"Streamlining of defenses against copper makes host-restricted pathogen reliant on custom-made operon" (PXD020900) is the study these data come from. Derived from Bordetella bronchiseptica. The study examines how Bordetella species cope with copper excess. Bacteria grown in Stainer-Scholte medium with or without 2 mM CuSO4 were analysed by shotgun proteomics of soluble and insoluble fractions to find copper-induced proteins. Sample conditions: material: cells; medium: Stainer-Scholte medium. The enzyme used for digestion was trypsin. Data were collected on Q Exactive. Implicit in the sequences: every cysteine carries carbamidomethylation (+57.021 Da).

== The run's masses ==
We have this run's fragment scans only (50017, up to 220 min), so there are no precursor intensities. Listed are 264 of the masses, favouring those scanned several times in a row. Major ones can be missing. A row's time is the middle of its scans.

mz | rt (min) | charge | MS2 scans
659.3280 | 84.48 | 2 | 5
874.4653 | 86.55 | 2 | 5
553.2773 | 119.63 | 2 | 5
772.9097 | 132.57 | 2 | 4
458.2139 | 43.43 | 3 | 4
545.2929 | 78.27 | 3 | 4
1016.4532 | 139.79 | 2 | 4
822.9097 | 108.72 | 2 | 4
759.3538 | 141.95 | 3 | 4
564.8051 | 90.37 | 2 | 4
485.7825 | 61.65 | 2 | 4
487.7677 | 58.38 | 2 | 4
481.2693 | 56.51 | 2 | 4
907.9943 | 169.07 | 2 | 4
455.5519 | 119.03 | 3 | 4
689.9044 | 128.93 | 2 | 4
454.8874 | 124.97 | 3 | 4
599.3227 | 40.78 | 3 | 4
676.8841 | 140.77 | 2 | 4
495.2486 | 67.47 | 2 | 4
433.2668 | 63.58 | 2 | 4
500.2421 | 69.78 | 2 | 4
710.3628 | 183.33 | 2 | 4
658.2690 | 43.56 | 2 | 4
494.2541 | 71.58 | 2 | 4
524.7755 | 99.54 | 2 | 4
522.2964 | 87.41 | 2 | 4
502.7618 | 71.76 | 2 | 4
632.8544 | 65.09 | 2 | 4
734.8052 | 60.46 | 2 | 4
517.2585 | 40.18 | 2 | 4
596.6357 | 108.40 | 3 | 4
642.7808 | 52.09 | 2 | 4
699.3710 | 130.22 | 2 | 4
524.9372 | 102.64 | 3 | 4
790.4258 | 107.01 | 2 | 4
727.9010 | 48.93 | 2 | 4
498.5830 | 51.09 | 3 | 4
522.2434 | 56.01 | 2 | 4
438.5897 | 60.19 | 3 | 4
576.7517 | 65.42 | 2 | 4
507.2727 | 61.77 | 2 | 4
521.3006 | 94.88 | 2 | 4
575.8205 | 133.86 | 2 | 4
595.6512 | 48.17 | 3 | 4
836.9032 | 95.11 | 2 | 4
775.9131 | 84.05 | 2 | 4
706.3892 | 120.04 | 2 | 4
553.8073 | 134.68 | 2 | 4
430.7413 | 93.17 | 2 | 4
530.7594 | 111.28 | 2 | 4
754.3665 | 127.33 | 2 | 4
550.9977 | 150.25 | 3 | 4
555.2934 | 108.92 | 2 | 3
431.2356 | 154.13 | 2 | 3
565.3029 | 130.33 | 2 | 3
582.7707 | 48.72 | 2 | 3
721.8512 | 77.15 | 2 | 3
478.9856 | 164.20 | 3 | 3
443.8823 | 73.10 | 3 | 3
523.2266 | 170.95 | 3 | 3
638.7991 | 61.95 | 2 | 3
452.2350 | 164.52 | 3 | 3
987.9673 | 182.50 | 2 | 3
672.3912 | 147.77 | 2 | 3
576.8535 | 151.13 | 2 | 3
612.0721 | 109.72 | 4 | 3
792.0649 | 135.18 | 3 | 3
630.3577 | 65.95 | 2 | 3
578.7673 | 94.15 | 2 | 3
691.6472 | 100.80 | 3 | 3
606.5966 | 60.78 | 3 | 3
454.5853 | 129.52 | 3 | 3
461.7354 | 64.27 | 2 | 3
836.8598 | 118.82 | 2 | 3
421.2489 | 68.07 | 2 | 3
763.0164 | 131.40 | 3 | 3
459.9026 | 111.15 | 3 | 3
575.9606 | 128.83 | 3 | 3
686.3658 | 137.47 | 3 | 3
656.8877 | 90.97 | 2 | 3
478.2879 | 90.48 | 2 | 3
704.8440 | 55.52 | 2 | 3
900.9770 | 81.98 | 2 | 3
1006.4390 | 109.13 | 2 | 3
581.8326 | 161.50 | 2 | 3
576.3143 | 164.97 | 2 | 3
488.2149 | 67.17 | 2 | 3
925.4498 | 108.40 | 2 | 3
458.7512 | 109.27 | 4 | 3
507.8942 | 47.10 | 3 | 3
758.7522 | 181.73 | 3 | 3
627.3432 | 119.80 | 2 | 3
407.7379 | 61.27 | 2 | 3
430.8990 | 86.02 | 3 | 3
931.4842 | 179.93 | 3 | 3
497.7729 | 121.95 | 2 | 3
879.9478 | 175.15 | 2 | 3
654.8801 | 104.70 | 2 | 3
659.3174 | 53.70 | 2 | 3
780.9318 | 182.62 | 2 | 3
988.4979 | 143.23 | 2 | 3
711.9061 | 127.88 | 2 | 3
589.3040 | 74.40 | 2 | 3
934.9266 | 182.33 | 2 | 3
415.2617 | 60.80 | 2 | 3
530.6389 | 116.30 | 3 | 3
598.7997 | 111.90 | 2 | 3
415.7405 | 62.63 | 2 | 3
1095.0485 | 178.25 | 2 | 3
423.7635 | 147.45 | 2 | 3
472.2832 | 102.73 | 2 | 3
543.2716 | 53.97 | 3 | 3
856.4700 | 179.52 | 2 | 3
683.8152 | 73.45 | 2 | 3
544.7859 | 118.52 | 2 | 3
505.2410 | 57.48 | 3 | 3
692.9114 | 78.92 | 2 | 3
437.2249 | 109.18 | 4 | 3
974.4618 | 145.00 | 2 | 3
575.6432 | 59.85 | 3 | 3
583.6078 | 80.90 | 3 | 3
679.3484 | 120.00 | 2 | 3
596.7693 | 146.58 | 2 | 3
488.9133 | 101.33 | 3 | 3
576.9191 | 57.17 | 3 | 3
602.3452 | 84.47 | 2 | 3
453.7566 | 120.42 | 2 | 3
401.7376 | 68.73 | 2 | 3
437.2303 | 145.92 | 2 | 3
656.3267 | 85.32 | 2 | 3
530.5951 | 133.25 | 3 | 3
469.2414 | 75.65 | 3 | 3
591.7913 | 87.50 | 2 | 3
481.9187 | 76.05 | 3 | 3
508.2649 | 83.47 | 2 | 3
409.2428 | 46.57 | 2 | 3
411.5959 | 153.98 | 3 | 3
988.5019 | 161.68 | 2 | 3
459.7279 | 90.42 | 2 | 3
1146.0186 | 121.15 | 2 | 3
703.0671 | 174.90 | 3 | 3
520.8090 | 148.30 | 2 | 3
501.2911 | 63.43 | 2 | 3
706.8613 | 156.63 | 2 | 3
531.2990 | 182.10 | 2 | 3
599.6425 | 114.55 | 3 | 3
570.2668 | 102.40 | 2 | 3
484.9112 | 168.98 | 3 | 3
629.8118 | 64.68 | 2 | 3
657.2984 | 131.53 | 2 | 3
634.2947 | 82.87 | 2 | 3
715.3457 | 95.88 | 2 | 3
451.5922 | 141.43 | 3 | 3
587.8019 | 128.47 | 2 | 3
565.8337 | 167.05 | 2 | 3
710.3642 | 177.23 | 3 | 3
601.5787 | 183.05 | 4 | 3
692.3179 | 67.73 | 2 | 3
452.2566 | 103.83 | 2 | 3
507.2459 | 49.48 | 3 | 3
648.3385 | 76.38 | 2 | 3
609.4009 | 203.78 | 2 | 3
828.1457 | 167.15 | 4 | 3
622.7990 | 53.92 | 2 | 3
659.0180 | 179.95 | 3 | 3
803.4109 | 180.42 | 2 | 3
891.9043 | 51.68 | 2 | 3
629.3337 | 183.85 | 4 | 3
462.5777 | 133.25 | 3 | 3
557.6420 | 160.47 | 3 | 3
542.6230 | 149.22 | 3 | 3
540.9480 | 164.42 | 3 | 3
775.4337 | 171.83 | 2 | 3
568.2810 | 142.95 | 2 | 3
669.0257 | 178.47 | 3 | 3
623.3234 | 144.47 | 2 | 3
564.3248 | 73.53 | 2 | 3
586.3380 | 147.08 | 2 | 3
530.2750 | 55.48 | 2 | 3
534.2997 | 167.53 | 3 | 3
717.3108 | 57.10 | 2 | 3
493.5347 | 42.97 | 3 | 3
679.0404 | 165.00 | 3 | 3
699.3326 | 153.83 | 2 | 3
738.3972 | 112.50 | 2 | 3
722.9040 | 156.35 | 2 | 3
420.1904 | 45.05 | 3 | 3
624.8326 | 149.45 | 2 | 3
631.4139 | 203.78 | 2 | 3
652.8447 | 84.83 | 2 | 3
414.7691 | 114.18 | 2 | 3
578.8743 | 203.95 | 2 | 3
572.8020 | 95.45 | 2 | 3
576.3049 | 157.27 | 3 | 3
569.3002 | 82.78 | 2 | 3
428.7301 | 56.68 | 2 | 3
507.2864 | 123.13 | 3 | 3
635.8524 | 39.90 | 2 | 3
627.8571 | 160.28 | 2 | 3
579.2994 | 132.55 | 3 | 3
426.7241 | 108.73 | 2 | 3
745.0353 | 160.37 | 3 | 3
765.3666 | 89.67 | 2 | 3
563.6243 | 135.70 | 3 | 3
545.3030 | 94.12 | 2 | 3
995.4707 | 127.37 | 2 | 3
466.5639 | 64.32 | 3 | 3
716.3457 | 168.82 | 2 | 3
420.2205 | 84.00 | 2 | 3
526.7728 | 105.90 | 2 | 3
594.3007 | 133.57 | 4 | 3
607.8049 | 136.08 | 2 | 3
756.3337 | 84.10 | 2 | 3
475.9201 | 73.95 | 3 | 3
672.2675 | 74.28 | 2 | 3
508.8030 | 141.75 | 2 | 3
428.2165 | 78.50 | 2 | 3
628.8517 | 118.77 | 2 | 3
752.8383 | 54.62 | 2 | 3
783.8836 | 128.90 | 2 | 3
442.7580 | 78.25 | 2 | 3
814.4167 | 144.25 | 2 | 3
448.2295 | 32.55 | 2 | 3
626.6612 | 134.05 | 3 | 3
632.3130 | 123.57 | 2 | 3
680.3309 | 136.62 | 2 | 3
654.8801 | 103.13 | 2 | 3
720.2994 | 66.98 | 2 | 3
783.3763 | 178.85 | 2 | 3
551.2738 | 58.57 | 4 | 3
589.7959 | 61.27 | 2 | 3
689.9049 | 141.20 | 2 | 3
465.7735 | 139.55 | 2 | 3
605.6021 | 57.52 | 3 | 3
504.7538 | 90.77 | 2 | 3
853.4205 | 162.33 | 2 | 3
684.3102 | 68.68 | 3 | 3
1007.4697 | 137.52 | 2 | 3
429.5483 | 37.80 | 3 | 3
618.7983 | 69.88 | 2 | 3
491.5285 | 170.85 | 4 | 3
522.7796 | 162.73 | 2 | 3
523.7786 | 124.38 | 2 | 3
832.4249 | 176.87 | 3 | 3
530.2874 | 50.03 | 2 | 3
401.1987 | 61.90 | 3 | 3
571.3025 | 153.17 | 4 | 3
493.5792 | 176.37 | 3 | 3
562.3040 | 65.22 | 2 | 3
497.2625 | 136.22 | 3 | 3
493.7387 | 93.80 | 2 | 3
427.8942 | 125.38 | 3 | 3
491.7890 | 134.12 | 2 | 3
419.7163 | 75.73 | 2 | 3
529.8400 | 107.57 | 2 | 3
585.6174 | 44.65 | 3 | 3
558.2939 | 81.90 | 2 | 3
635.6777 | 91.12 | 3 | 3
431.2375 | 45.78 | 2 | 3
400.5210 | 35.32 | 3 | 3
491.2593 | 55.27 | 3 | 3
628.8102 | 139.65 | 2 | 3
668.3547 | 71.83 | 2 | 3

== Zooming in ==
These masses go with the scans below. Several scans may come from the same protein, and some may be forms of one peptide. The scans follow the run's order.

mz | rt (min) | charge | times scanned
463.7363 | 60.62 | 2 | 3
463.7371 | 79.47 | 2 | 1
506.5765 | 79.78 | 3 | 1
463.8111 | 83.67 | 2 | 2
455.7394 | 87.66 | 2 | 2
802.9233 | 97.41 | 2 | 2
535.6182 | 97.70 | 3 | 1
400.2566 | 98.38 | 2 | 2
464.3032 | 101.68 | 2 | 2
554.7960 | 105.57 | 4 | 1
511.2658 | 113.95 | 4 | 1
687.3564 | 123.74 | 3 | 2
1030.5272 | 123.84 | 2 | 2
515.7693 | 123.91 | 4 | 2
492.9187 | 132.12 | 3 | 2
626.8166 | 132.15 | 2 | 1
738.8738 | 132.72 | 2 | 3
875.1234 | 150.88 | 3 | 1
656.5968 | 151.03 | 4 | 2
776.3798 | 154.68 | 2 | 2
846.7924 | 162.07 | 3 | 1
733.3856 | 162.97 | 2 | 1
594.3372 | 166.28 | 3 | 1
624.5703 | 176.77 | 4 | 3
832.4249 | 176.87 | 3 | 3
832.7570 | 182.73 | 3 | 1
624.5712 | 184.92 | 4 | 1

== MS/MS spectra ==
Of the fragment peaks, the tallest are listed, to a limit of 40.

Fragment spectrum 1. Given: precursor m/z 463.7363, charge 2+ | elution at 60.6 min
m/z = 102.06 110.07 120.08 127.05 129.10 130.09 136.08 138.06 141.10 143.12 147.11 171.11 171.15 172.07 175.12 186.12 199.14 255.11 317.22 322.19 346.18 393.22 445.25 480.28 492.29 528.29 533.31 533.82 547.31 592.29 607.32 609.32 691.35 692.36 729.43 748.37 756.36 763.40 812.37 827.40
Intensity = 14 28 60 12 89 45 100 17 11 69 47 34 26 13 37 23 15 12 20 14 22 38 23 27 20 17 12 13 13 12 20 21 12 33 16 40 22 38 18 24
Annotation:
  147.11 y_1
  317.22 y_3
  480.28 y_4
  609.32 y_5
  756.36 y_6
  827.40 y_7
  171.11 b_2
  129.10 y_1-H2O
  130.09 y_1-NH3
  692.36 y_6-CH4SO
  763.40 y_7-CH4SO
  143.12 a_2
  102.06 immonium E
  136.08 immonium Y
Matches:
* VAM[Oxidation]EYGIK	99%

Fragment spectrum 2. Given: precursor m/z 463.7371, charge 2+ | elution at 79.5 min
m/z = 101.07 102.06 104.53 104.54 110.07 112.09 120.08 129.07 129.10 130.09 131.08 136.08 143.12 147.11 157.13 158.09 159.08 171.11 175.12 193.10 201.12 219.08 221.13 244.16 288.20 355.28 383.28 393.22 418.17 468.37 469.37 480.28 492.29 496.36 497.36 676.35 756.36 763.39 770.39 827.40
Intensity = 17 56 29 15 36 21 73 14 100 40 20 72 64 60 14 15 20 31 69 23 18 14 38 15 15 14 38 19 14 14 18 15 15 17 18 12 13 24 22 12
The same precursor as scan 1, but 19 min later. Shared peaks include that scan's b_2, y_1, y_4, y_6 and y_7.
Annotation:
  147.11 y_1
  480.28 y_4
  756.36 y_6
  827.40 y_7
  171.11 b_2
  129.10 y_1-H2O
  130.09 y_1-NH3
  763.39 y_7-CH4SO
  143.12 a_2
  102.06 immonium E
  136.08 immonium Y
Matches:
* VAM[Oxidation]EYGIK	99%

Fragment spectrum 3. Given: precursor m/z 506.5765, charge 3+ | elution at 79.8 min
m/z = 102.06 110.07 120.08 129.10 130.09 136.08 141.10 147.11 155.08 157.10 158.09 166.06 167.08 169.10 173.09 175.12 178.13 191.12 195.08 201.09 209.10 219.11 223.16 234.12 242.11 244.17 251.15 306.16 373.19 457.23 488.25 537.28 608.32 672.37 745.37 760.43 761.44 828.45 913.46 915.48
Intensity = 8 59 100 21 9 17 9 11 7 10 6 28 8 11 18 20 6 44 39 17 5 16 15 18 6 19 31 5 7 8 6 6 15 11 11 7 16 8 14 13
Annotation:
  175.12 y_1
  537.28 y_4
  608.32 y_5
  745.37 y_6
  373.19 y_6^2+
  913.46 y_8
  457.23 y_8^2+
  219.11 b_2
  158.09 y_1-NH3
  191.12 a_2
  141.10 int(PA-CO)
  169.10 int(PA)
  173.09 int(AE-CO)
  201.09 int(AE)
  209.10 int(AH)
  306.16 int(PAH)
  102.06 immonium E
  110.07 immonium H
  120.08 immonium F
  136.08 immonium Y
Matches:
* AFAEADPAHAQAYR	90%

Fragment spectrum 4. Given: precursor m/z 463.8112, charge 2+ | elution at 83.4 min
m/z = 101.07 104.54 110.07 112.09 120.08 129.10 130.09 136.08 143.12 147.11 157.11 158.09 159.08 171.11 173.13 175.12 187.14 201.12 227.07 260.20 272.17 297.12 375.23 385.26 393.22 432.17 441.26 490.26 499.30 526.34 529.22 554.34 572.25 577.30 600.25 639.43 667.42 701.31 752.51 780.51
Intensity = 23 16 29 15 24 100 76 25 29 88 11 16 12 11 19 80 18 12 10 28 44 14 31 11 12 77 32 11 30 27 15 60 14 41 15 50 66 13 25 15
Annotation:
  147.11 y_1
  260.20 y_2
  441.26 b_4
  554.34 b_5
  667.42 b_6
  780.51 b_7
  129.10 y_1-H2O
  130.09 y_1-NH3
  526.34 a_5
  639.43 a_6
  752.51 a_7
  112.09 immonium R-NH3
Matches:
* RLNGLLLK	95%

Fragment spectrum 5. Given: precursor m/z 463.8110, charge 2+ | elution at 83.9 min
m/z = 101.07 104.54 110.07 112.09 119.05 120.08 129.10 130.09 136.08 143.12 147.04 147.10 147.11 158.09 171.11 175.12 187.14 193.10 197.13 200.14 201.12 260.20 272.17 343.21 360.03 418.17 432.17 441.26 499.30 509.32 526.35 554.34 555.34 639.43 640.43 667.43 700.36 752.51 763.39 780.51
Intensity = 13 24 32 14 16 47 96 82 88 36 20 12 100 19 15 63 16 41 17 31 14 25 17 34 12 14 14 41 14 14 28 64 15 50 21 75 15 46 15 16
The same precursor as scan 4. Recurring here: that scan's b_4, b_5, b_6, b_7, y_1 and y_2.
Annotation:
  147.11 y_1
  260.20 y_2
  441.26 b_4
  554.34 b_5
  667.43 b_6
  780.51 b_7
  129.10 y_1-H2O
  130.09 y_1-NH3
  526.35 a_5
  639.43 a_6
  752.51 a_7
  112.09 immonium R-NH3
Matches:
* RLNGLLLK	95%

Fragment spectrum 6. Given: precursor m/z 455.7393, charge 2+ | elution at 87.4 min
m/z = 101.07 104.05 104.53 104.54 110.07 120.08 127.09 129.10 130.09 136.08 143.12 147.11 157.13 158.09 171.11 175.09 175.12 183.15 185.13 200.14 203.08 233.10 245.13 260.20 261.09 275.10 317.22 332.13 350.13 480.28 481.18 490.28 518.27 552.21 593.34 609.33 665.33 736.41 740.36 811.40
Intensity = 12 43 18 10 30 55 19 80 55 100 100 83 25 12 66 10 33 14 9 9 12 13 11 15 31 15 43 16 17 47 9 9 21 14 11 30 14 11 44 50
Compared with scan 1, this peptide measures about 15.99 Da lighter. Recurring here: scan 1's b_2, y_1, y_3, y_4 and y_5. Moved by the same mass: scan 1's y_6 to 740.36, y_7 to 811.40.
Annotation:
  147.11 y_1
  260.20 y_2
  317.22 y_3
  480.28 y_4
  609.33 y_5
  740.36 y_6
  811.40 y_7
  171.11 b_2
  129.10 y_1-H2O
  130.09 y_1-NH3
  143.12 a_2
  175.09 int(AM-CO)
  203.08 int(AM)
  233.10 int(ME-CO)
  261.09 int(ME)
  332.13 int(AME)
  350.13 int(EYG)
  481.18 int(MEYG)
  104.05 immonium M
  136.08 immonium Y
Matches:
* VAMEYGIK	99%

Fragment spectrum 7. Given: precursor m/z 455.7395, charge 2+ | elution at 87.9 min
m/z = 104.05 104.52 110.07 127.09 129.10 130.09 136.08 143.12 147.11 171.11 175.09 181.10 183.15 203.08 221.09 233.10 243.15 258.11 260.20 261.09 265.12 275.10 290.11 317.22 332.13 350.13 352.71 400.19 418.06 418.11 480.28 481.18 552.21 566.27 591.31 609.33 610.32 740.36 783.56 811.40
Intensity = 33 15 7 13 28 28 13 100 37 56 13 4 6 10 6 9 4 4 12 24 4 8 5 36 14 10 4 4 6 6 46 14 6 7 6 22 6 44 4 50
Same precursor as scan 6. The peaks in common include that scan's b_2, y_1, y_2, y_3, y_4, y_5, y_6 and y_7.
Annotation:
  147.11 y_1
  260.20 y_2
  317.22 y_3
  480.28 y_4
  609.33 y_5
  740.36 y_6
  811.40 y_7
  171.11 b_2
  129.10 y_1-H2O
  130.09 y_1-NH3
  143.12 a_2
  175.09 int(AM-CO)
  203.08 int(AM)
  221.09 int(YG)
  233.10 int(ME-CO)
  261.09 int(ME)
  332.13 int(AME)
  350.13 int(EYG)
  481.18 int(MEYG)
  104.05 immonium M
  136.08 immonium Y
Matches:
* VAMEYGIK	99%

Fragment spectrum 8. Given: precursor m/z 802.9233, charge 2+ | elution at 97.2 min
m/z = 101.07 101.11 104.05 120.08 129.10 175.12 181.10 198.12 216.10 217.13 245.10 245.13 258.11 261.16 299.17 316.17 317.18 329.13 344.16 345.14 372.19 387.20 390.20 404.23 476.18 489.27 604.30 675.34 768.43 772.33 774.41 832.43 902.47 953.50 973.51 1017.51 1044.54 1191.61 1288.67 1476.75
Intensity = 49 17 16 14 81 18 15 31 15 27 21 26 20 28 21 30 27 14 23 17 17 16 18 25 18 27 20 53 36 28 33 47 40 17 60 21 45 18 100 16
Annotation:
  175.12 y_1
  404.23 y_4
  604.30 y_6
  675.34 y_7
  774.41 y_8
  902.47 y_9
  973.51 y_10
  1044.54 y_11
  1191.61 y_12
  1288.67 y_13
  1476.75 y_15
  317.18 b_3
  198.12 b_2-H2O
  299.17 b_3-H2O
  101.11 a_1
  217.13 int(PF-CO)
  245.13 int(PF)
  316.17 int(PFA)
  387.20 int(PFAA)
  101.07 immonium Q
  120.08 immonium F
Matches:
* KSTPFAAQVAAETAGR	99%
Probable co-eluting peptide: MSQELGQPM[Oxidation]VVENK (2+), giving y_2 261.16, y_3 390.20, b_4 476.18, y_4 489.27, y_7 832.43, y_9 1017.51

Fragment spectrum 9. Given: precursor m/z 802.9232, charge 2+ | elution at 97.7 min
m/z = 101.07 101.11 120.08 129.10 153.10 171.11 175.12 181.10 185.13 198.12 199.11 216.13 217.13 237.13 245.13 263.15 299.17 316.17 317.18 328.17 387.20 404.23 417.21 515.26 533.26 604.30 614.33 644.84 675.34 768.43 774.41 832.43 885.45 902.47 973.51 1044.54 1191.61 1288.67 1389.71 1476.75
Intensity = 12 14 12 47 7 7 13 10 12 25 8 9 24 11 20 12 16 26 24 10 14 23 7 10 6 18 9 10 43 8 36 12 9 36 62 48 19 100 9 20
Same precursor as scan 8. The peaks in common include that scan's y_7, y_8, y_9, y_10, y_11, y_12, y_13 and y_15.
Annotation:
  175.12 y_1
  404.23 y_4
  604.30 y_6
  675.34 y_7
  774.41 y_8
  902.47 y_9
  973.51 y_10
  1044.54 y_11
  1191.61 y_12
  1288.67 y_13
  644.84 y_13^2+
  1389.71 y_14
  1476.75 y_15
  216.13 b_2
  317.18 b_3
  387.20 y_4-NH3
  515.26 y_5-H2O
  885.45 y_9-NH3
  198.12 b_2-H2O
  199.11 b_2-NH3
  299.17 b_3-H2O
  614.33 b_6-H2O
  101.11 a_1
  171.11 int(VA)
  217.13 int(PF-CO)
  245.13 int(PF)
  316.17 int(PFA)
  417.21 int(TPFA)
  101.07 immonium Q
  120.08 immonium F
Matches:
* KSTPFAAQVAAETAGR	99%

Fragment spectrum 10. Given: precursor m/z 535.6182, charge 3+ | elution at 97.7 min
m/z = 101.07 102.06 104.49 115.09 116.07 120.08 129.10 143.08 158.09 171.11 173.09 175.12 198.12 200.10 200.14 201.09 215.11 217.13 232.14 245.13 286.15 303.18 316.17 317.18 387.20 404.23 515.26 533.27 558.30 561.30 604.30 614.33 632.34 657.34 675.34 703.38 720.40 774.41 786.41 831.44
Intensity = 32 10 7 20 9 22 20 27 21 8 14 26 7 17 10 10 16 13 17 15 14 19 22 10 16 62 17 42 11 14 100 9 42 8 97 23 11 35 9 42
The same neutral mass as scan 8, at another charge. Shared peaks include that scan's b_3, y_1, y_4, y_6, y_7 and y_8.
Annotation:
  175.12 y_1
  232.14 y_2
  303.18 y_3
  404.23 y_4
  533.27 y_5
  604.30 y_6
  675.34 y_7
  774.41 y_8
  317.18 b_3
  561.30 b_5
  632.34 b_6
  703.38 b_7
  831.44 b_8
  158.09 y_1-NH3
  215.11 y_2-NH3
  286.15 y_3-NH3
  515.26 y_5-H2O
  657.34 y_7-H2O
  198.12 b_2-H2O
  614.33 b_6-H2O
  115.09 int(AA-CO)
  143.08 int(AA)
  171.11 int(VA)
  173.09 int(TA)
  200.10 int(AQ)
  201.09 int(AE)
  217.13 int(PF-CO)
  245.13 int(PF)
  316.17 int(PFA)
  387.20 int(PFAA)
  101.07 immonium Q
  102.06 immonium E
  120.08 immonium F
Matches:
* KSTPFAAQVAAETAGR	99%

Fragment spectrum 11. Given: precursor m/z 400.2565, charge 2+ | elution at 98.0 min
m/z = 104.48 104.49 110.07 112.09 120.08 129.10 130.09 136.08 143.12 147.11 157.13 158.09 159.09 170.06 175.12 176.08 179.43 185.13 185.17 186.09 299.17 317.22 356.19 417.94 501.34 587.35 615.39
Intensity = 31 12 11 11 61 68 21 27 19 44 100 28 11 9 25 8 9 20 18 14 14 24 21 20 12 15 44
Annotation:
  147.11 y_1
  317.22 y_3
  501.34 y_5
  615.39 y_6
  185.13 b_2
  299.17 b_3
  129.10 y_1-H2O
  130.09 y_1-NH3
  157.13 a_2
  356.19 int(NALG)
Matches:
* ALNALGIK	99%

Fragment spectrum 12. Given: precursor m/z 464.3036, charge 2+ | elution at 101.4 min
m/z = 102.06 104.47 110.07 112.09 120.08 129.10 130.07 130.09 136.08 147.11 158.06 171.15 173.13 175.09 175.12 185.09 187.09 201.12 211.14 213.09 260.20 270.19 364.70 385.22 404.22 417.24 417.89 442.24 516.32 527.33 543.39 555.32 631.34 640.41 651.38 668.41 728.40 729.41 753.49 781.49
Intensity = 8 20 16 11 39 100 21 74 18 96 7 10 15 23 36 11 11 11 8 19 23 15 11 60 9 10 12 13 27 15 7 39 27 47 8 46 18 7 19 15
Relative to scan 4, this peptide measures about 0.98 Da heavier. The peaks in common include scan 4's y_1 and y_2. Shifted by that mass: that scan's b_4 to 442.24, b_5 to 555.32, b_6 to 668.41, b_7 to 781.49.
Annotation:
  147.11 y_1
  260.20 y_2
  543.39 y_5
  270.19 b_2
  385.22 b_3
  442.24 b_4
  555.32 b_5
  668.41 b_6
  781.49 b_7
  129.10 y_1-H2O
  130.09 y_1-NH3
  651.38 b_6-NH3
  527.33 a_5
  640.41 a_6
  753.49 a_7
  112.09 immonium R-NH3
Matches:
* RLN[Deamidated]GLLLK	99%

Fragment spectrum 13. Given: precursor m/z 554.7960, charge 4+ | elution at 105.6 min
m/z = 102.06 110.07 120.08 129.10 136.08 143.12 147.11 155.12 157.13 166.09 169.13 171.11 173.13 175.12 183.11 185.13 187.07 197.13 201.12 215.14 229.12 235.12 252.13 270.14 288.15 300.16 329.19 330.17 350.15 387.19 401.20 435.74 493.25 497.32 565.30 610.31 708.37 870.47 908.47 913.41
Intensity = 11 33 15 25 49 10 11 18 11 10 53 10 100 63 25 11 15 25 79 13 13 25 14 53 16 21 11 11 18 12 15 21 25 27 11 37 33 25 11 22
Annotation:
  175.12 y_1
  497.32 y_4
  870.47 y_7
  435.74 y_7^2+
  493.25 y_8^2+
  610.31 y_10^2+
  708.37 y_12^2+
  908.47 y_16^2+
  201.12 b_2
  288.15 b_3
  183.11 b_2-H2O
  270.14 b_3-H2O
  173.13 a_2
  157.13 int(IA-CO)
  169.13 int(PV-CO)
  185.13 int(IA)
  187.07 int(AD)
  197.13 int(PV)
  215.14 int(IT)
  229.12 int(DI)
  235.12 int(PH)
  300.16 int(IAD)
  330.17 int(DIT)
  350.15 int(PHN[Deamidated])
  387.19 int(SIAD)
  401.20 int(ADIT)
  110.07 immonium H
Matches:
* ISSIADITPVPHN[Deamidated]GCRPPKR	90%

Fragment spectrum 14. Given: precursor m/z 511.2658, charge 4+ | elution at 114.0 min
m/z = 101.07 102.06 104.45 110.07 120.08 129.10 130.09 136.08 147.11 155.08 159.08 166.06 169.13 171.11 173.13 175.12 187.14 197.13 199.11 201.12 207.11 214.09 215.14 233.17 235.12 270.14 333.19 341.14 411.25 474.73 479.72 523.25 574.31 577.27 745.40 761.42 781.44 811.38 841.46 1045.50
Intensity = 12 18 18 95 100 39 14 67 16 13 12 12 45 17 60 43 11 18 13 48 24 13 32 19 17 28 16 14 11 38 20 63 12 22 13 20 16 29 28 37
Annotation:
  147.11 y_1
  171.11 y_3^2+
  811.38 y_7
  474.73 y_8^2+
  1045.50 y_9
  523.25 y_9^2+
  201.12 b_2
  129.10 y_1-H2O
  130.09 y_1-NH3
  270.14 b_3-H2O
  173.13 a_2
  110.07 immonium H
Matches:
* ISSIADITPVPHN[Ammonia-loss]GCRPPK	35%
* something else	65%

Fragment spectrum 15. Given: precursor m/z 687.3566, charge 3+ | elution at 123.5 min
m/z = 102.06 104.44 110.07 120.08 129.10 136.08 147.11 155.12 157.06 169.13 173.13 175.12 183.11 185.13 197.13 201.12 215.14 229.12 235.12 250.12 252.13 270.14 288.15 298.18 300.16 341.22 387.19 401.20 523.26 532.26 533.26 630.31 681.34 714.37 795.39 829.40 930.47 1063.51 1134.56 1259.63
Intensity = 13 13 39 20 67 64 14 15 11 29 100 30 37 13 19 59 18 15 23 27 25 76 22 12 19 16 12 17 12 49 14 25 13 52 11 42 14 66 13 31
Relative to scan 13, the neutral mass is about 156.11 Da lighter. Recurring here: that scan's b_2 and b_3. Shifted by that mass, divided by the ion's charge: scan 13's y_4 to 341.22 (y_3 here), y_7 to 714.37 (y_6 here), y_10^2+ to 532.26 (y_9^2+ here).
Annotation:
  147.11 y_1
  341.22 y_3
  714.37 y_6
  829.40 y_7
  1063.51 y_9
  532.26 y_9^2+
  1259.63 y_11
  930.47 y_17^2+
  201.12 b_2
  288.15 b_3
  129.10 y_1-H2O
  183.11 b_2-H2O
  270.14 b_3-H2O
  173.13 a_2
  169.13 int(PV-CO)
  185.13 int(IA)
  197.13 int(PV)
  215.14 int(IT)
  229.12 int(DI)
  235.12 int(PH)
  298.18 int(TPV)
  300.16 int(IAD)
  387.19 int(SIAD)
  401.20 int(ADIT)
  110.07 immonium H
Matches:
* ISSIADITPVPHN[Deamidated]GCRPPK	90%

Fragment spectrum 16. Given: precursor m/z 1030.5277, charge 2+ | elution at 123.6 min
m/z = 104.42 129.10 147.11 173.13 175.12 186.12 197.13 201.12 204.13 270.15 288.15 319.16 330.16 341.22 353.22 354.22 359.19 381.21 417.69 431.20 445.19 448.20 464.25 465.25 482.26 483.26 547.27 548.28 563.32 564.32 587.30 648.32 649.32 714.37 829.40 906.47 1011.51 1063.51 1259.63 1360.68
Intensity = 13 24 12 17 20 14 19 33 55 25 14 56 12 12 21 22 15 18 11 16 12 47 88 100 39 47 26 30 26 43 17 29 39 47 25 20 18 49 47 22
Same neutral mass as scan 15, in a different charge state and at about the same time. Shared peaks include that scan's b_2, b_3, y_1, y_3, y_6, y_7, y_9 and y_11.
Annotation:
  147.11 y_1
  341.22 y_3
  714.37 y_6
  829.40 y_7
  1063.51 y_9
  1259.63 y_11
  1360.68 y_12
  201.12 b_2
  288.15 b_3
  587.30 b_6
  129.10 y_1-H2O
  270.15 b_3-H2O
  173.13 a_2
  330.16 int(DIT)
  359.19 int(SSIA)
Matches:
* ISSIADITPVPHN[Deamidated]GCRPPK	99%

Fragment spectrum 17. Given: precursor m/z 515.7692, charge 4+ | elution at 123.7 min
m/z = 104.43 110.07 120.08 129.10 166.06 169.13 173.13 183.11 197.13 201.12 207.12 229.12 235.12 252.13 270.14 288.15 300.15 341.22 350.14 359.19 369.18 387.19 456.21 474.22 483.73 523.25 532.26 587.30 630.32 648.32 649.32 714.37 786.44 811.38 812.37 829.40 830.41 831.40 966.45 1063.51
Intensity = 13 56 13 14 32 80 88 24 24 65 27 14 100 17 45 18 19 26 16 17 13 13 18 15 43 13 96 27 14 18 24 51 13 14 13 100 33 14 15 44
Same neutral mass as scan 15, in a different charge state and at about the same time. Recurring here: scan 15's b_2, b_3, y_3, y_6, y_7, y_9 and y_9^2+.
Annotation:
  341.22 y_3
  714.37 y_6
  829.40 y_7
  966.45 y_8
  483.73 y_8^2+
  1063.51 y_9
  532.26 y_9^2+
  630.32 y_11^2+
  830.41 y_15^2+
  201.12 b_2
  288.15 b_3
  587.30 b_6
  129.10 y_1-H2O
  812.37 y_7-NH3
  183.11 b_2-H2O
  270.14 b_3-H2O
  173.13 a_2
  169.13 int(PV-CO)
  197.13 int(PV)
  207.12 int(PH-CO)
  229.12 int(DI)
  235.12 int(PH)
  300.15 int(IAD)
  350.14 int(PHN[Deamidated])
  359.19 int(SSIA)
  387.19 int(SIAD)
  110.07 immonium H
Matches:
* ISSIADITPVPHN[Deamidated]GCRPPK	99%

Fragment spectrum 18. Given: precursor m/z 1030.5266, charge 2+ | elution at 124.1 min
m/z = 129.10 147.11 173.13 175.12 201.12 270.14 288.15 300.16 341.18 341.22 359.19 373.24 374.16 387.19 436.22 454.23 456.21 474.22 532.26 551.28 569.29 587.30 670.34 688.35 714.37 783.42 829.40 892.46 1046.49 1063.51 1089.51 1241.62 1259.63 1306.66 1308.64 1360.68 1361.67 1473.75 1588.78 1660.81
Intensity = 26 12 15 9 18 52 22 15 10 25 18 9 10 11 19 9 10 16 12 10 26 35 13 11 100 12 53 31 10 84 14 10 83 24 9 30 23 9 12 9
The same precursor as scan 16. Recurring here: scan 16's b_6, y_1, y_3, y_6, y_7, y_9, y_11 and y_12.
Annotation:
  147.11 y_1
  341.22 y_3
  714.37 y_6
  829.40 y_7
  1063.51 y_9
  532.26 y_9^2+
  1259.63 y_11
  1360.68 y_12
  1588.78 y_14
  201.12 b_2
  288.15 b_3
  587.30 b_6
  129.10 y_1-H2O
  270.14 b_3-H2O
  569.29 b_6-H2O
  783.42 b_8-H2O
  173.13 a_2
  300.16 int(IAD)
  359.19 int(SSIA)
  374.16 int(GCR)
  387.19 int(SIAD)
Matches:
* ISSIADITPVPHN[Deamidated]GCRPPK	95%

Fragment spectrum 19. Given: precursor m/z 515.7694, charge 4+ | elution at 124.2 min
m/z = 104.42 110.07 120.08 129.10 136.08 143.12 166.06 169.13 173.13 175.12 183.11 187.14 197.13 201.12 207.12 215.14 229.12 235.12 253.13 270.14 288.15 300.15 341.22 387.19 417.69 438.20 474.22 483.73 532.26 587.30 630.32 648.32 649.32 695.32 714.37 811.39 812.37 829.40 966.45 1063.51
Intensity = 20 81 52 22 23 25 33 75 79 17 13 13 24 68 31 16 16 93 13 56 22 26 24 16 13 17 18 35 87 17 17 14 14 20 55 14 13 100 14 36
The same neutral mass as scan 15, in a different charge state. Shared peaks include that scan's b_2, b_3, y_3, y_6, y_7, y_9 and y_9^2+.
Annotation:
  341.22 y_3
  714.37 y_6
  829.40 y_7
  966.45 y_8
  483.73 y_8^2+
  1063.51 y_9
  532.26 y_9^2+
  630.32 y_11^2+
  201.12 b_2
  288.15 b_3
  587.30 b_6
  129.10 y_1-H2O
  812.37 y_7-NH3
  183.11 b_2-H2O
  270.14 b_3-H2O
  173.13 a_2
  169.13 int(PV-CO)
  187.14 int(IT-CO)
  197.13 int(PV)
  207.12 int(PH-CO)
  215.14 int(IT)
  229.12 int(DI)
  235.12 int(PH)
  300.15 int(IAD)
  387.19 int(SIAD)
  110.07 immonium H
Matches:
* ISSIADITPVPHN[Deamidated]GCRPPK	99%

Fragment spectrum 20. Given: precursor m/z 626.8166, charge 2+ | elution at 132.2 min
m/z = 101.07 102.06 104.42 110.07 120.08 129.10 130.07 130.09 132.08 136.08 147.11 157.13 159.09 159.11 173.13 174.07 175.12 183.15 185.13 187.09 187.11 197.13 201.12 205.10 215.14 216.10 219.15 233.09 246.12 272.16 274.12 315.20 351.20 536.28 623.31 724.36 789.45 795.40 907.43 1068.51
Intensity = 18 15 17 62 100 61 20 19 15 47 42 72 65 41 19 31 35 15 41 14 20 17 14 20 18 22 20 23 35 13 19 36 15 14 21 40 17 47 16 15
Annotation:
  147.11 y_1
  351.20 y_3
  536.28 y_6
  623.31 y_7
  724.36 y_8
  795.40 y_9
  1068.51 y_11
  185.13 b_2
  272.16 b_3
  129.10 y_1-H2O
  130.09 y_1-NH3
  157.13 a_2
  173.13 int(LS-CO)
  201.12 int(LS)
  246.12 int(SW-CO)
  274.12 int(SW)
  120.08 immonium F
  159.09 immonium W
Matches:
* ALSWATSGGAGFK	99%

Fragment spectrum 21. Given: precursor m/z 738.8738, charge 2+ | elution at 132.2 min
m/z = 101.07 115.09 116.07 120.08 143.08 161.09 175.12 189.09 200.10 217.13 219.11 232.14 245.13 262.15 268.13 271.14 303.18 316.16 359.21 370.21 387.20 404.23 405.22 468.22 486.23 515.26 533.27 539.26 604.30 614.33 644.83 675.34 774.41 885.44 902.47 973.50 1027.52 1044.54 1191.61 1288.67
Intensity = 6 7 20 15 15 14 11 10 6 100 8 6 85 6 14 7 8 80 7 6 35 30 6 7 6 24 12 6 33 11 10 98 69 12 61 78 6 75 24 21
Relative to scan 9, this peptide measures about 128.10 Da lighter. Recurring here: that scan's y_7, y_8, y_9, y_10, y_11, y_12, y_13 and y_13^2+. Moved by the same mass: scan 9's b_3 to 189.09 (b_2 here).
Annotation:
  175.12 y_1
  232.14 y_2
  303.18 y_3
  404.23 y_4
  533.27 y_5
  604.30 y_6
  675.34 y_7
  774.41 y_8
  902.47 y_9
  973.50 y_10
  1044.54 y_11
  1191.61 y_12
  1288.67 y_13
  644.83 y_13^2+
  189.09 b_2
  387.20 y_4-NH3
  515.26 y_5-H2O
  885.44 y_9-NH3
  1027.52 y_11-NH3
  268.13 b_3-H2O
  486.23 b_5-H2O
  161.09 a_2
  115.09 int(AA-CO)
  143.08 int(AA)
  200.10 int(AQ)
  217.13 int(PF-CO)
  219.11 int(FA)
  245.13 int(PF)
  271.14 int(AAQ)
  316.16 int(PFA)
  370.21 int(AAQV)
  614.33 int(PFAAQV)
  101.07 immonium Q
  120.08 immonium F
Matches:
* STPFAAQVAAETAGR	99%

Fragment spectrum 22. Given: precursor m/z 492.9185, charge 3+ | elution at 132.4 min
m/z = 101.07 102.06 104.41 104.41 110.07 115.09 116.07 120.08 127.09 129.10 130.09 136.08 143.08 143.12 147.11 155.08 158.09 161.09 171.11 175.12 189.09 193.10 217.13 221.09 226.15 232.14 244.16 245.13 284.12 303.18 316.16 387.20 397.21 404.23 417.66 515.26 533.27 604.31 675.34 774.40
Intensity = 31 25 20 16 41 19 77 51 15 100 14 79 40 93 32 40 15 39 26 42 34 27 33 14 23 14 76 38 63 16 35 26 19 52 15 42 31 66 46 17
The same neutral mass as scan 21, in a different charge state and at about the same time. The peaks in common include scan 21's y_1, y_2, y_3, y_4, y_5, y_6, y_7 and y_8.
Annotation:
  175.12 y_1
  232.14 y_2
  303.18 y_3
  404.23 y_4
  533.27 y_5
  604.31 y_6
  675.34 y_7
  774.40 y_8
  189.09 b_2
  158.09 y_1-NH3
  387.20 y_4-NH3
  515.26 y_5-H2O
  161.09 a_2
  316.16 int(PFA)
  101.07 immonium Q
  102.06 immonium E
  120.08 immonium F
Matches:
* STPFAAQVAAETAGR	99%

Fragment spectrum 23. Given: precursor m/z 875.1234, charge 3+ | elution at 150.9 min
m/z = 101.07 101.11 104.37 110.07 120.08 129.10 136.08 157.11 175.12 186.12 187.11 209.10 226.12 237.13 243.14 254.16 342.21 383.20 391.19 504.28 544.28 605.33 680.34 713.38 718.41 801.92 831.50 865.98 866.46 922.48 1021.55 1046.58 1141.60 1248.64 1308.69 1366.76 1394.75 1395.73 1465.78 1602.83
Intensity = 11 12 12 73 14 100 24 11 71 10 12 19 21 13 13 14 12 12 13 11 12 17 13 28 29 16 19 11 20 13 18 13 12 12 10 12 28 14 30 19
Annotation:
  175.12 y_1
  391.19 y_3
  504.28 y_4
  605.33 y_5
  718.41 y_6
  831.50 y_7
  1046.58 y_9
  1394.75 y_12
  1465.78 y_13
  1602.83 y_14
  801.92 y_14^2+
  1141.60 y_21^2+
  243.14 b_2
  342.21 b_3
  544.28 b_5
  922.48 b_9
  1021.55 b_10
  157.11 y_1-H2O
  226.12 b_2-NH3
  101.11 a_1
  187.11 int(VS)
  209.10 int(AH)
  237.13 int(HV)
  110.07 immonium H
  120.08 immonium F
Matches:
* KNVSDGIAHVHASFNNTIITITDR	99%

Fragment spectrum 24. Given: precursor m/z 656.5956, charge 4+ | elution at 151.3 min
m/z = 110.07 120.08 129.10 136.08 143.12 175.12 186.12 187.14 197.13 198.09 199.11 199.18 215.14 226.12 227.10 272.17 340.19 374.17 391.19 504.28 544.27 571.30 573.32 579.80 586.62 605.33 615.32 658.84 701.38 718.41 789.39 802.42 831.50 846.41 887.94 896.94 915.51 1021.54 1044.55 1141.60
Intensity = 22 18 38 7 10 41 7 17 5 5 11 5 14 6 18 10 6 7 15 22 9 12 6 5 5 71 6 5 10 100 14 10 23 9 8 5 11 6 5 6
Same neutral mass as scan 23, in a different charge state and at about the same time. Shared peaks include scan 23's b_5, b_10, y_1, y_3, y_4, y_5, y_6 and y_7.
Annotation:
  175.12 y_1
  391.19 y_3
  504.28 y_4
  605.33 y_5
  718.41 y_6
  831.50 y_7
  544.27 b_5
  1021.54 b_10
  579.80 b_11^2+
  615.32 b_12^2+
  658.84 b_13^2+
  789.39 b_15^2+
  846.41 b_16^2+
  896.94 b_17^2+
  374.17 y_3-NH3
  701.38 y_6-NH3
  915.51 y_8-NH3
  226.12 b_2-NH3
  887.94 b_17-H2O^2+
  187.14 int(TI-CO)
  197.13 int(TI-H2O)
  215.14 int(TI)
  110.07 immonium H
  120.08 immonium F
Matches:
* KNVSDGIAHVHASFNNTIITITDR	99%

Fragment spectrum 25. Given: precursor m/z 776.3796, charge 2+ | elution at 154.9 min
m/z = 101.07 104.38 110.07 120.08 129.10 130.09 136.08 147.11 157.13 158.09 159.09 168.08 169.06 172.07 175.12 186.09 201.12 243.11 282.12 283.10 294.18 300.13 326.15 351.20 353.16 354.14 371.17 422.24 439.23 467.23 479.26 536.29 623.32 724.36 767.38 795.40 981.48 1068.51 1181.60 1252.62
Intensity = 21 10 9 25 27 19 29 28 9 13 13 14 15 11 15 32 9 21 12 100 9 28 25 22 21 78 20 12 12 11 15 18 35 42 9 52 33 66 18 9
Compared with scan 20, this peptide measures about 299.13 Da heavier. The peaks in common include that scan's y_1, y_3, y_6, y_7, y_8, y_9 and y_11.
Annotation:
  147.11 y_1
  294.18 y_2
  351.20 y_3
  422.24 y_4
  479.26 y_5
  536.29 y_6
  623.32 y_7
  724.36 y_8
  795.40 y_9
  981.48 y_10
  1068.51 y_11
  1181.60 y_12
  186.09 b_2
  300.13 b_3
  371.17 b_4
  129.10 y_1-H2O
  130.09 y_1-NH3
  168.08 b_2-H2O
  169.06 b_2-NH3
  282.12 b_3-H2O
  283.10 b_3-NH3
  353.16 b_4-H2O
  354.14 b_4-NH3
  467.23 b_5-NH3
  101.07 a_1
  158.09 a_2
  767.38 p-H2O^2+
  172.07 int(GN)
  201.12 int(LS)
  243.11 int(GNA)
  120.08 immonium F
  159.09 immonium W
Matches:
* QGNALSWATSGGAGFK	99%

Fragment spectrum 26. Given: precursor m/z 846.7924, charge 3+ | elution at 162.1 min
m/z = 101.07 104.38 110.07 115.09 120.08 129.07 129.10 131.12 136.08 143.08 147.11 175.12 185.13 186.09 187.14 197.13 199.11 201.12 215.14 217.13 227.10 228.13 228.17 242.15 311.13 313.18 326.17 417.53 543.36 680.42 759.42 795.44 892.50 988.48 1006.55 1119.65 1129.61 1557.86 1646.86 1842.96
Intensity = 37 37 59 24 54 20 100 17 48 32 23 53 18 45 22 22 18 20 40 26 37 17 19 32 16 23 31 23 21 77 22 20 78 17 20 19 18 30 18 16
Annotation:
  175.12 y_1
  543.36 y_5
  680.42 y_6
  795.44 y_7
  892.50 y_8
  1006.55 y_9
  1557.86 y_14
  143.08 b_2
  311.13 b_4-NH3
  115.09 a_2
  326.17 int(PEV)
  101.07 immonium Q
  110.07 immonium H
Matches:
* AAGQEAPEVKPVLEINPDHALIAR	90%

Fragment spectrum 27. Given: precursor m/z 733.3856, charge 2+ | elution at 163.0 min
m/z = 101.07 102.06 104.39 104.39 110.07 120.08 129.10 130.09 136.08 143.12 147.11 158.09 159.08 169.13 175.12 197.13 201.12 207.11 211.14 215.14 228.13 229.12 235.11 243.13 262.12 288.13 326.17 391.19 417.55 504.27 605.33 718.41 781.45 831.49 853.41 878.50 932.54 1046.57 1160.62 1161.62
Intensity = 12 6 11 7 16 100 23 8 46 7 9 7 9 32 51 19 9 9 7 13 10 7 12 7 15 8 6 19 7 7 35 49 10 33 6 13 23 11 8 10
Compared with scan 23, the neutral mass is about 1157.59 Da lighter. The peaks in common include that scan's y_1, y_3, y_4, y_5, y_6, y_7 and y_9.
Annotation:
  175.12 y_1
  391.19 y_3
  504.27 y_4
  605.33 y_5
  718.41 y_6
  831.49 y_7
  932.54 y_8
  1046.57 y_9
  1160.62 y_10
  159.08 b_2
  158.09 y_1-NH3
  288.13 b_3-H2O
  197.13 int(TI-H2O)
  207.11 int(SF-CO)
  215.14 int(TI)
  235.11 int(SF)
  262.12 int(FN)
  120.08 immonium F
  1161.62 y_10 13C
Matches:
* ASFNNTIITITDR	99%

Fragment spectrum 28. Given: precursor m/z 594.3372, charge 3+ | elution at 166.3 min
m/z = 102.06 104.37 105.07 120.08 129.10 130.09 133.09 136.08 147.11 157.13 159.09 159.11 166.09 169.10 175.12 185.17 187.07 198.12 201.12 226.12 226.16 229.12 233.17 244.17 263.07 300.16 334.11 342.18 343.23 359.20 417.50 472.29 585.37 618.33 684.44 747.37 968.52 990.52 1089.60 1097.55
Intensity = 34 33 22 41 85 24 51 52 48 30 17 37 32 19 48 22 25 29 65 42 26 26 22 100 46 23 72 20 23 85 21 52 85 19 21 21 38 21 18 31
Annotation:
  175.12 y_1
  359.20 y_3
  472.29 y_4
  585.37 y_5
  684.44 y_6
  968.52 b_9
  1097.55 b_10
  342.18 y_3-NH3
  102.06 immonium E
Matches:
* SQGRPLTLDEVLIPSR	90%

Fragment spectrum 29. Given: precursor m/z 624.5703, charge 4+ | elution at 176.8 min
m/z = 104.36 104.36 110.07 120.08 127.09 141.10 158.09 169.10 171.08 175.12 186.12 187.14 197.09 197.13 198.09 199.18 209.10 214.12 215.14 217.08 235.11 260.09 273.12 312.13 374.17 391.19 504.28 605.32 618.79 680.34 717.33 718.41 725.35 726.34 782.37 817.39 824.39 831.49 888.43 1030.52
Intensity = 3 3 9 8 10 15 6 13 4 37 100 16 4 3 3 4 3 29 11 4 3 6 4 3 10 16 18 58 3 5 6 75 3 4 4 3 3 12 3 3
Relative to scan 23, the neutral mass is about 128.10 Da lighter. Shared peaks include scan 23's y_1, y_3, y_4, y_5, y_6 and y_7. Shifted by that mass: scan 23's b_3 to 214.12 (b_2 here).
Annotation:
  175.12 y_1
  391.19 y_3
  504.28 y_4
  605.32 y_5
  718.41 y_6
  831.49 y_7
  214.12 b_2
  725.35 b_14^2+
  782.37 b_15^2+
  158.09 y_1-NH3
  273.12 y_2-NH3
  374.17 y_3-NH3
  197.09 b_2-NH3
  186.12 a_2
  187.14 int(TI-CO)
  197.13 int(TI-H2O)
  209.10 int(AH)
  215.14 int(TI)
  217.08 int(TD)
  235.11 int(SF)
  260.09 int(SDG)
  110.07 immonium H
  120.08 immonium F
Matches:
* NVSDGIAHVHASFNNTIITITDR	90%

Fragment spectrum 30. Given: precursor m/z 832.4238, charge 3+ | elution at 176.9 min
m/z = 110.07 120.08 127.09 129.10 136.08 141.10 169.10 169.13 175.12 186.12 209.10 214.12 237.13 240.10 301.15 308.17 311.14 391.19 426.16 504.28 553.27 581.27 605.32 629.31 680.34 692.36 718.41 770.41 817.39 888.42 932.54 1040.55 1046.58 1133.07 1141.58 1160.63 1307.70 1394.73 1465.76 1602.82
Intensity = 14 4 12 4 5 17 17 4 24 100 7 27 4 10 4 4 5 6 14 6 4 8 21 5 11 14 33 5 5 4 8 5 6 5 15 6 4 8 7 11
Same neutral mass as scan 29, at another charge and at about the same time. Recurring here: that scan's b_2, y_1, y_3, y_4, y_5 and y_6.
Annotation:
  175.12 y_1
  391.19 y_3
  504.28 y_4
  605.32 y_5
  718.41 y_6
  932.54 y_8
  1046.58 y_9
  1160.63 y_10
  1307.70 y_11
  1394.73 y_12
  1465.76 y_13
  1602.82 y_14
  1040.55 y_19^2+
  1141.58 y_21^2+
  214.12 b_2
  301.15 b_3
  1133.07 y_21-NH3^2+
  186.12 a_2
  209.10 int(AH)
  237.13 int(HV)
  308.17 int(AHV)
  110.07 immonium H
  120.08 immonium F
Matches:
* NVSDGIAHVHASFNNTIITITDR	99%

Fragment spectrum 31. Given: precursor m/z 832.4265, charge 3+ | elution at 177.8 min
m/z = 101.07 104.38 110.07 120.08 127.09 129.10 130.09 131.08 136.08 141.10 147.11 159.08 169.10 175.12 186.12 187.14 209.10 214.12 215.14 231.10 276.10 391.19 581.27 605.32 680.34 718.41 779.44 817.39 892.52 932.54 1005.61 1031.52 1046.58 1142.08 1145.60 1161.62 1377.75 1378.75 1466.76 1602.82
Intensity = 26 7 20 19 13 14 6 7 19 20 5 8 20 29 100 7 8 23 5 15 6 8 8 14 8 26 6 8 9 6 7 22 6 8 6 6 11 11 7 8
The same neutral mass as scan 29, at another charge. Recurring here: scan 29's b_2, y_1, y_3, y_5 and y_6.
Annotation:
  175.12 y_1
  391.19 y_3
  605.32 y_5
  718.41 y_6
  932.54 y_8
  1046.58 y_9
  1602.82 y_14
  214.12 b_2
  186.12 a_2
  131.08 int(AS-CO)
  159.08 int(AS)
  187.14 int(TI-CO)
  209.10 int(AH)
  215.14 int(TI)
  110.07 immonium H
  120.08 immonium F
Matches:
* NVSDGIAHVHASFNNTIITITDR	90%

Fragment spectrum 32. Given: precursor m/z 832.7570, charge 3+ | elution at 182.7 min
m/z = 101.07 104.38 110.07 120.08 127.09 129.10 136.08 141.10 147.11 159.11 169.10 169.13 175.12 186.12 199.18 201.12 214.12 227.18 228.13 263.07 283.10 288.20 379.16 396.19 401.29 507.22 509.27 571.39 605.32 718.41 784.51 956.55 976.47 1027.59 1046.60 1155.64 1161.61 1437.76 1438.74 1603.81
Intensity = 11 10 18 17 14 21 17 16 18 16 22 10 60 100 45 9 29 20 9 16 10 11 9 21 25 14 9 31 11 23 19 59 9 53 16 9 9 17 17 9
Relative to scan 31, this peptide measures about 0.99 Da heavier. Shared peaks include scan 31's b_2, y_1, y_5, y_6 and y_9. Shifted by that mass: that scan's y_14 to 1603.81.
Annotation:
  175.12 y_1
  605.32 y_5
  718.41 y_6
  1046.60 y_9
  1161.61 y_10
  1603.81 y_14
  214.12 b_2
  186.12 a_2
  110.07 immonium H
  120.08 immonium F
Matches:
* NVSDGIAHVHASFN[Deamidated]NTIITITDR	85%
* something else	15%

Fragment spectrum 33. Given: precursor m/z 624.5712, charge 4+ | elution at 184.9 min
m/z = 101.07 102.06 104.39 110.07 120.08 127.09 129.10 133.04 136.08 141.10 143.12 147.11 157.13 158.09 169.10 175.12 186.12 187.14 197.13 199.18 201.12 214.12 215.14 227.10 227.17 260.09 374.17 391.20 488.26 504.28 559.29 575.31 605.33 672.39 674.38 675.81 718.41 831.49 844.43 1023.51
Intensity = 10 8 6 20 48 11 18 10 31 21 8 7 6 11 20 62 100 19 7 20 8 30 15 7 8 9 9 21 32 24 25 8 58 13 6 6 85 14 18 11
Same neutral mass as scan 31, at another charge, but 7 min later. Recurring here: that scan's b_2, y_1, y_3, y_5 and y_6.
Annotation:
  175.12 y_1
  391.20 y_3
  504.28 y_4
  605.33 y_5
  718.41 y_6
  831.49 y_7
  214.12 b_2
  158.09 y_1-NH3
  374.17 y_3-NH3
  186.12 a_2
  187.14 int(TI-CO)
  197.13 int(TI-H2O)
  199.18 int(II-CO)
  215.14 int(TI)
  227.17 int(II)
  260.09 int(SDG)
  110.07 immonium H
  120.08 immonium F
Matches:
* NVSDGIAHVHASFNNTIITITDR	90%

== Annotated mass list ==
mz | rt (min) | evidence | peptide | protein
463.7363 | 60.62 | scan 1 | VAM[Oxidation]EYGIK | rpsK
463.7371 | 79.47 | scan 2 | VAM[Oxidation]EYGIK | rpsK
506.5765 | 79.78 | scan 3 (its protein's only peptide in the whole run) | AFAEADPAHAQAYR | Periplasmic solute-binding family protein (A0ABR4RG07) (rests on one peptide)
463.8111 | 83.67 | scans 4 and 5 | RLNGLLLK | htpG
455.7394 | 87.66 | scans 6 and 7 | VAMEYGIK | rpsK
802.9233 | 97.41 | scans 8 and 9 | KSTPFAAQVAAETAGR | rpsK
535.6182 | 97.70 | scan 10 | KSTPFAAQVAAETAGR | rpsK
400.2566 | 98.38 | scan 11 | ALNALGIK | rpsK
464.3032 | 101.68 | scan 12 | RLN[Deamidated]GLLLK | htpG
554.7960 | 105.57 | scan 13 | ISSIADITPVPHN[Deamidated]GCRPPKR | rpsK
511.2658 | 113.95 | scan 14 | ISSIADITPVPHN[Ammonia-loss]GCRPPK (only a guess) | rpsK, if the peptide is right
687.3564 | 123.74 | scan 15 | ISSIADITPVPHN[Deamidated]GCRPPK | rpsK
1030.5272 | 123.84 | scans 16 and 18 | ISSIADITPVPHN[Deamidated]GCRPPK | rpsK
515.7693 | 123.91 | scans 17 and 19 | ISSIADITPVPHN[Deamidated]GCRPPK | rpsK
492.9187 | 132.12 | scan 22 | STPFAAQVAAETAGR | rpsK
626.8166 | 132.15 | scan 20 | ALSWATSGGAGFK | rpsK
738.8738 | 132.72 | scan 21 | STPFAAQVAAETAGR | rpsK
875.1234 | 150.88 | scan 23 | KNVSDGIAHVHASFNNTIITITDR | rpsK
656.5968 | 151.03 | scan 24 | KNVSDGIAHVHASFNNTIITITDR | rpsK
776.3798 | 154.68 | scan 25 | QGNALSWATSGGAGFK | rpsK
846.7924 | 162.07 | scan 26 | AAGQEAPEVKPVLEINPDHALIAR | htpG
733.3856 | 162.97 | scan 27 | ASFNNTIITITDR | rpsK
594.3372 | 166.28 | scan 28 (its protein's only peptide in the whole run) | SQGRPLTLDEVLIPSR | PF11738 family protein (A0ABR4RK35) (rests on one peptide)
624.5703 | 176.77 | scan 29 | NVSDGIAHVHASFNNTIITITDR | rpsK
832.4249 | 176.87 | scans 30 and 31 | NVSDGIAHVHASFNNTIITITDR | rpsK
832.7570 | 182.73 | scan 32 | NVSDGIAHVHASFN[Deamidated]NTIITITDR | rpsK
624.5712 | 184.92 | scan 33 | NVSDGIAHVHASFNNTIITITDR | rpsK

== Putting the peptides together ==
- Scans 1, 2, 6, 7, 8, 9, 10, 11, 13, 15, 16, 17, 18, 19, 20, 21, 22, 23, 24, 25, 27, 29, 30, 31, 32 and 33: 11 peptides of Small ribosomal subunit protein uS11 (rpsK, Q7WR99). These scans cover residues 18-57, 61-84 and 103-130 of its 133 residues. Scan 14 may belong here too.
- Scans 4, 5, 12 and 26: 2 peptides of Chaperone protein HtpG (htpG, Q7WQ31). These scans cover residues 567-590 and 627-634 of its 635 residues.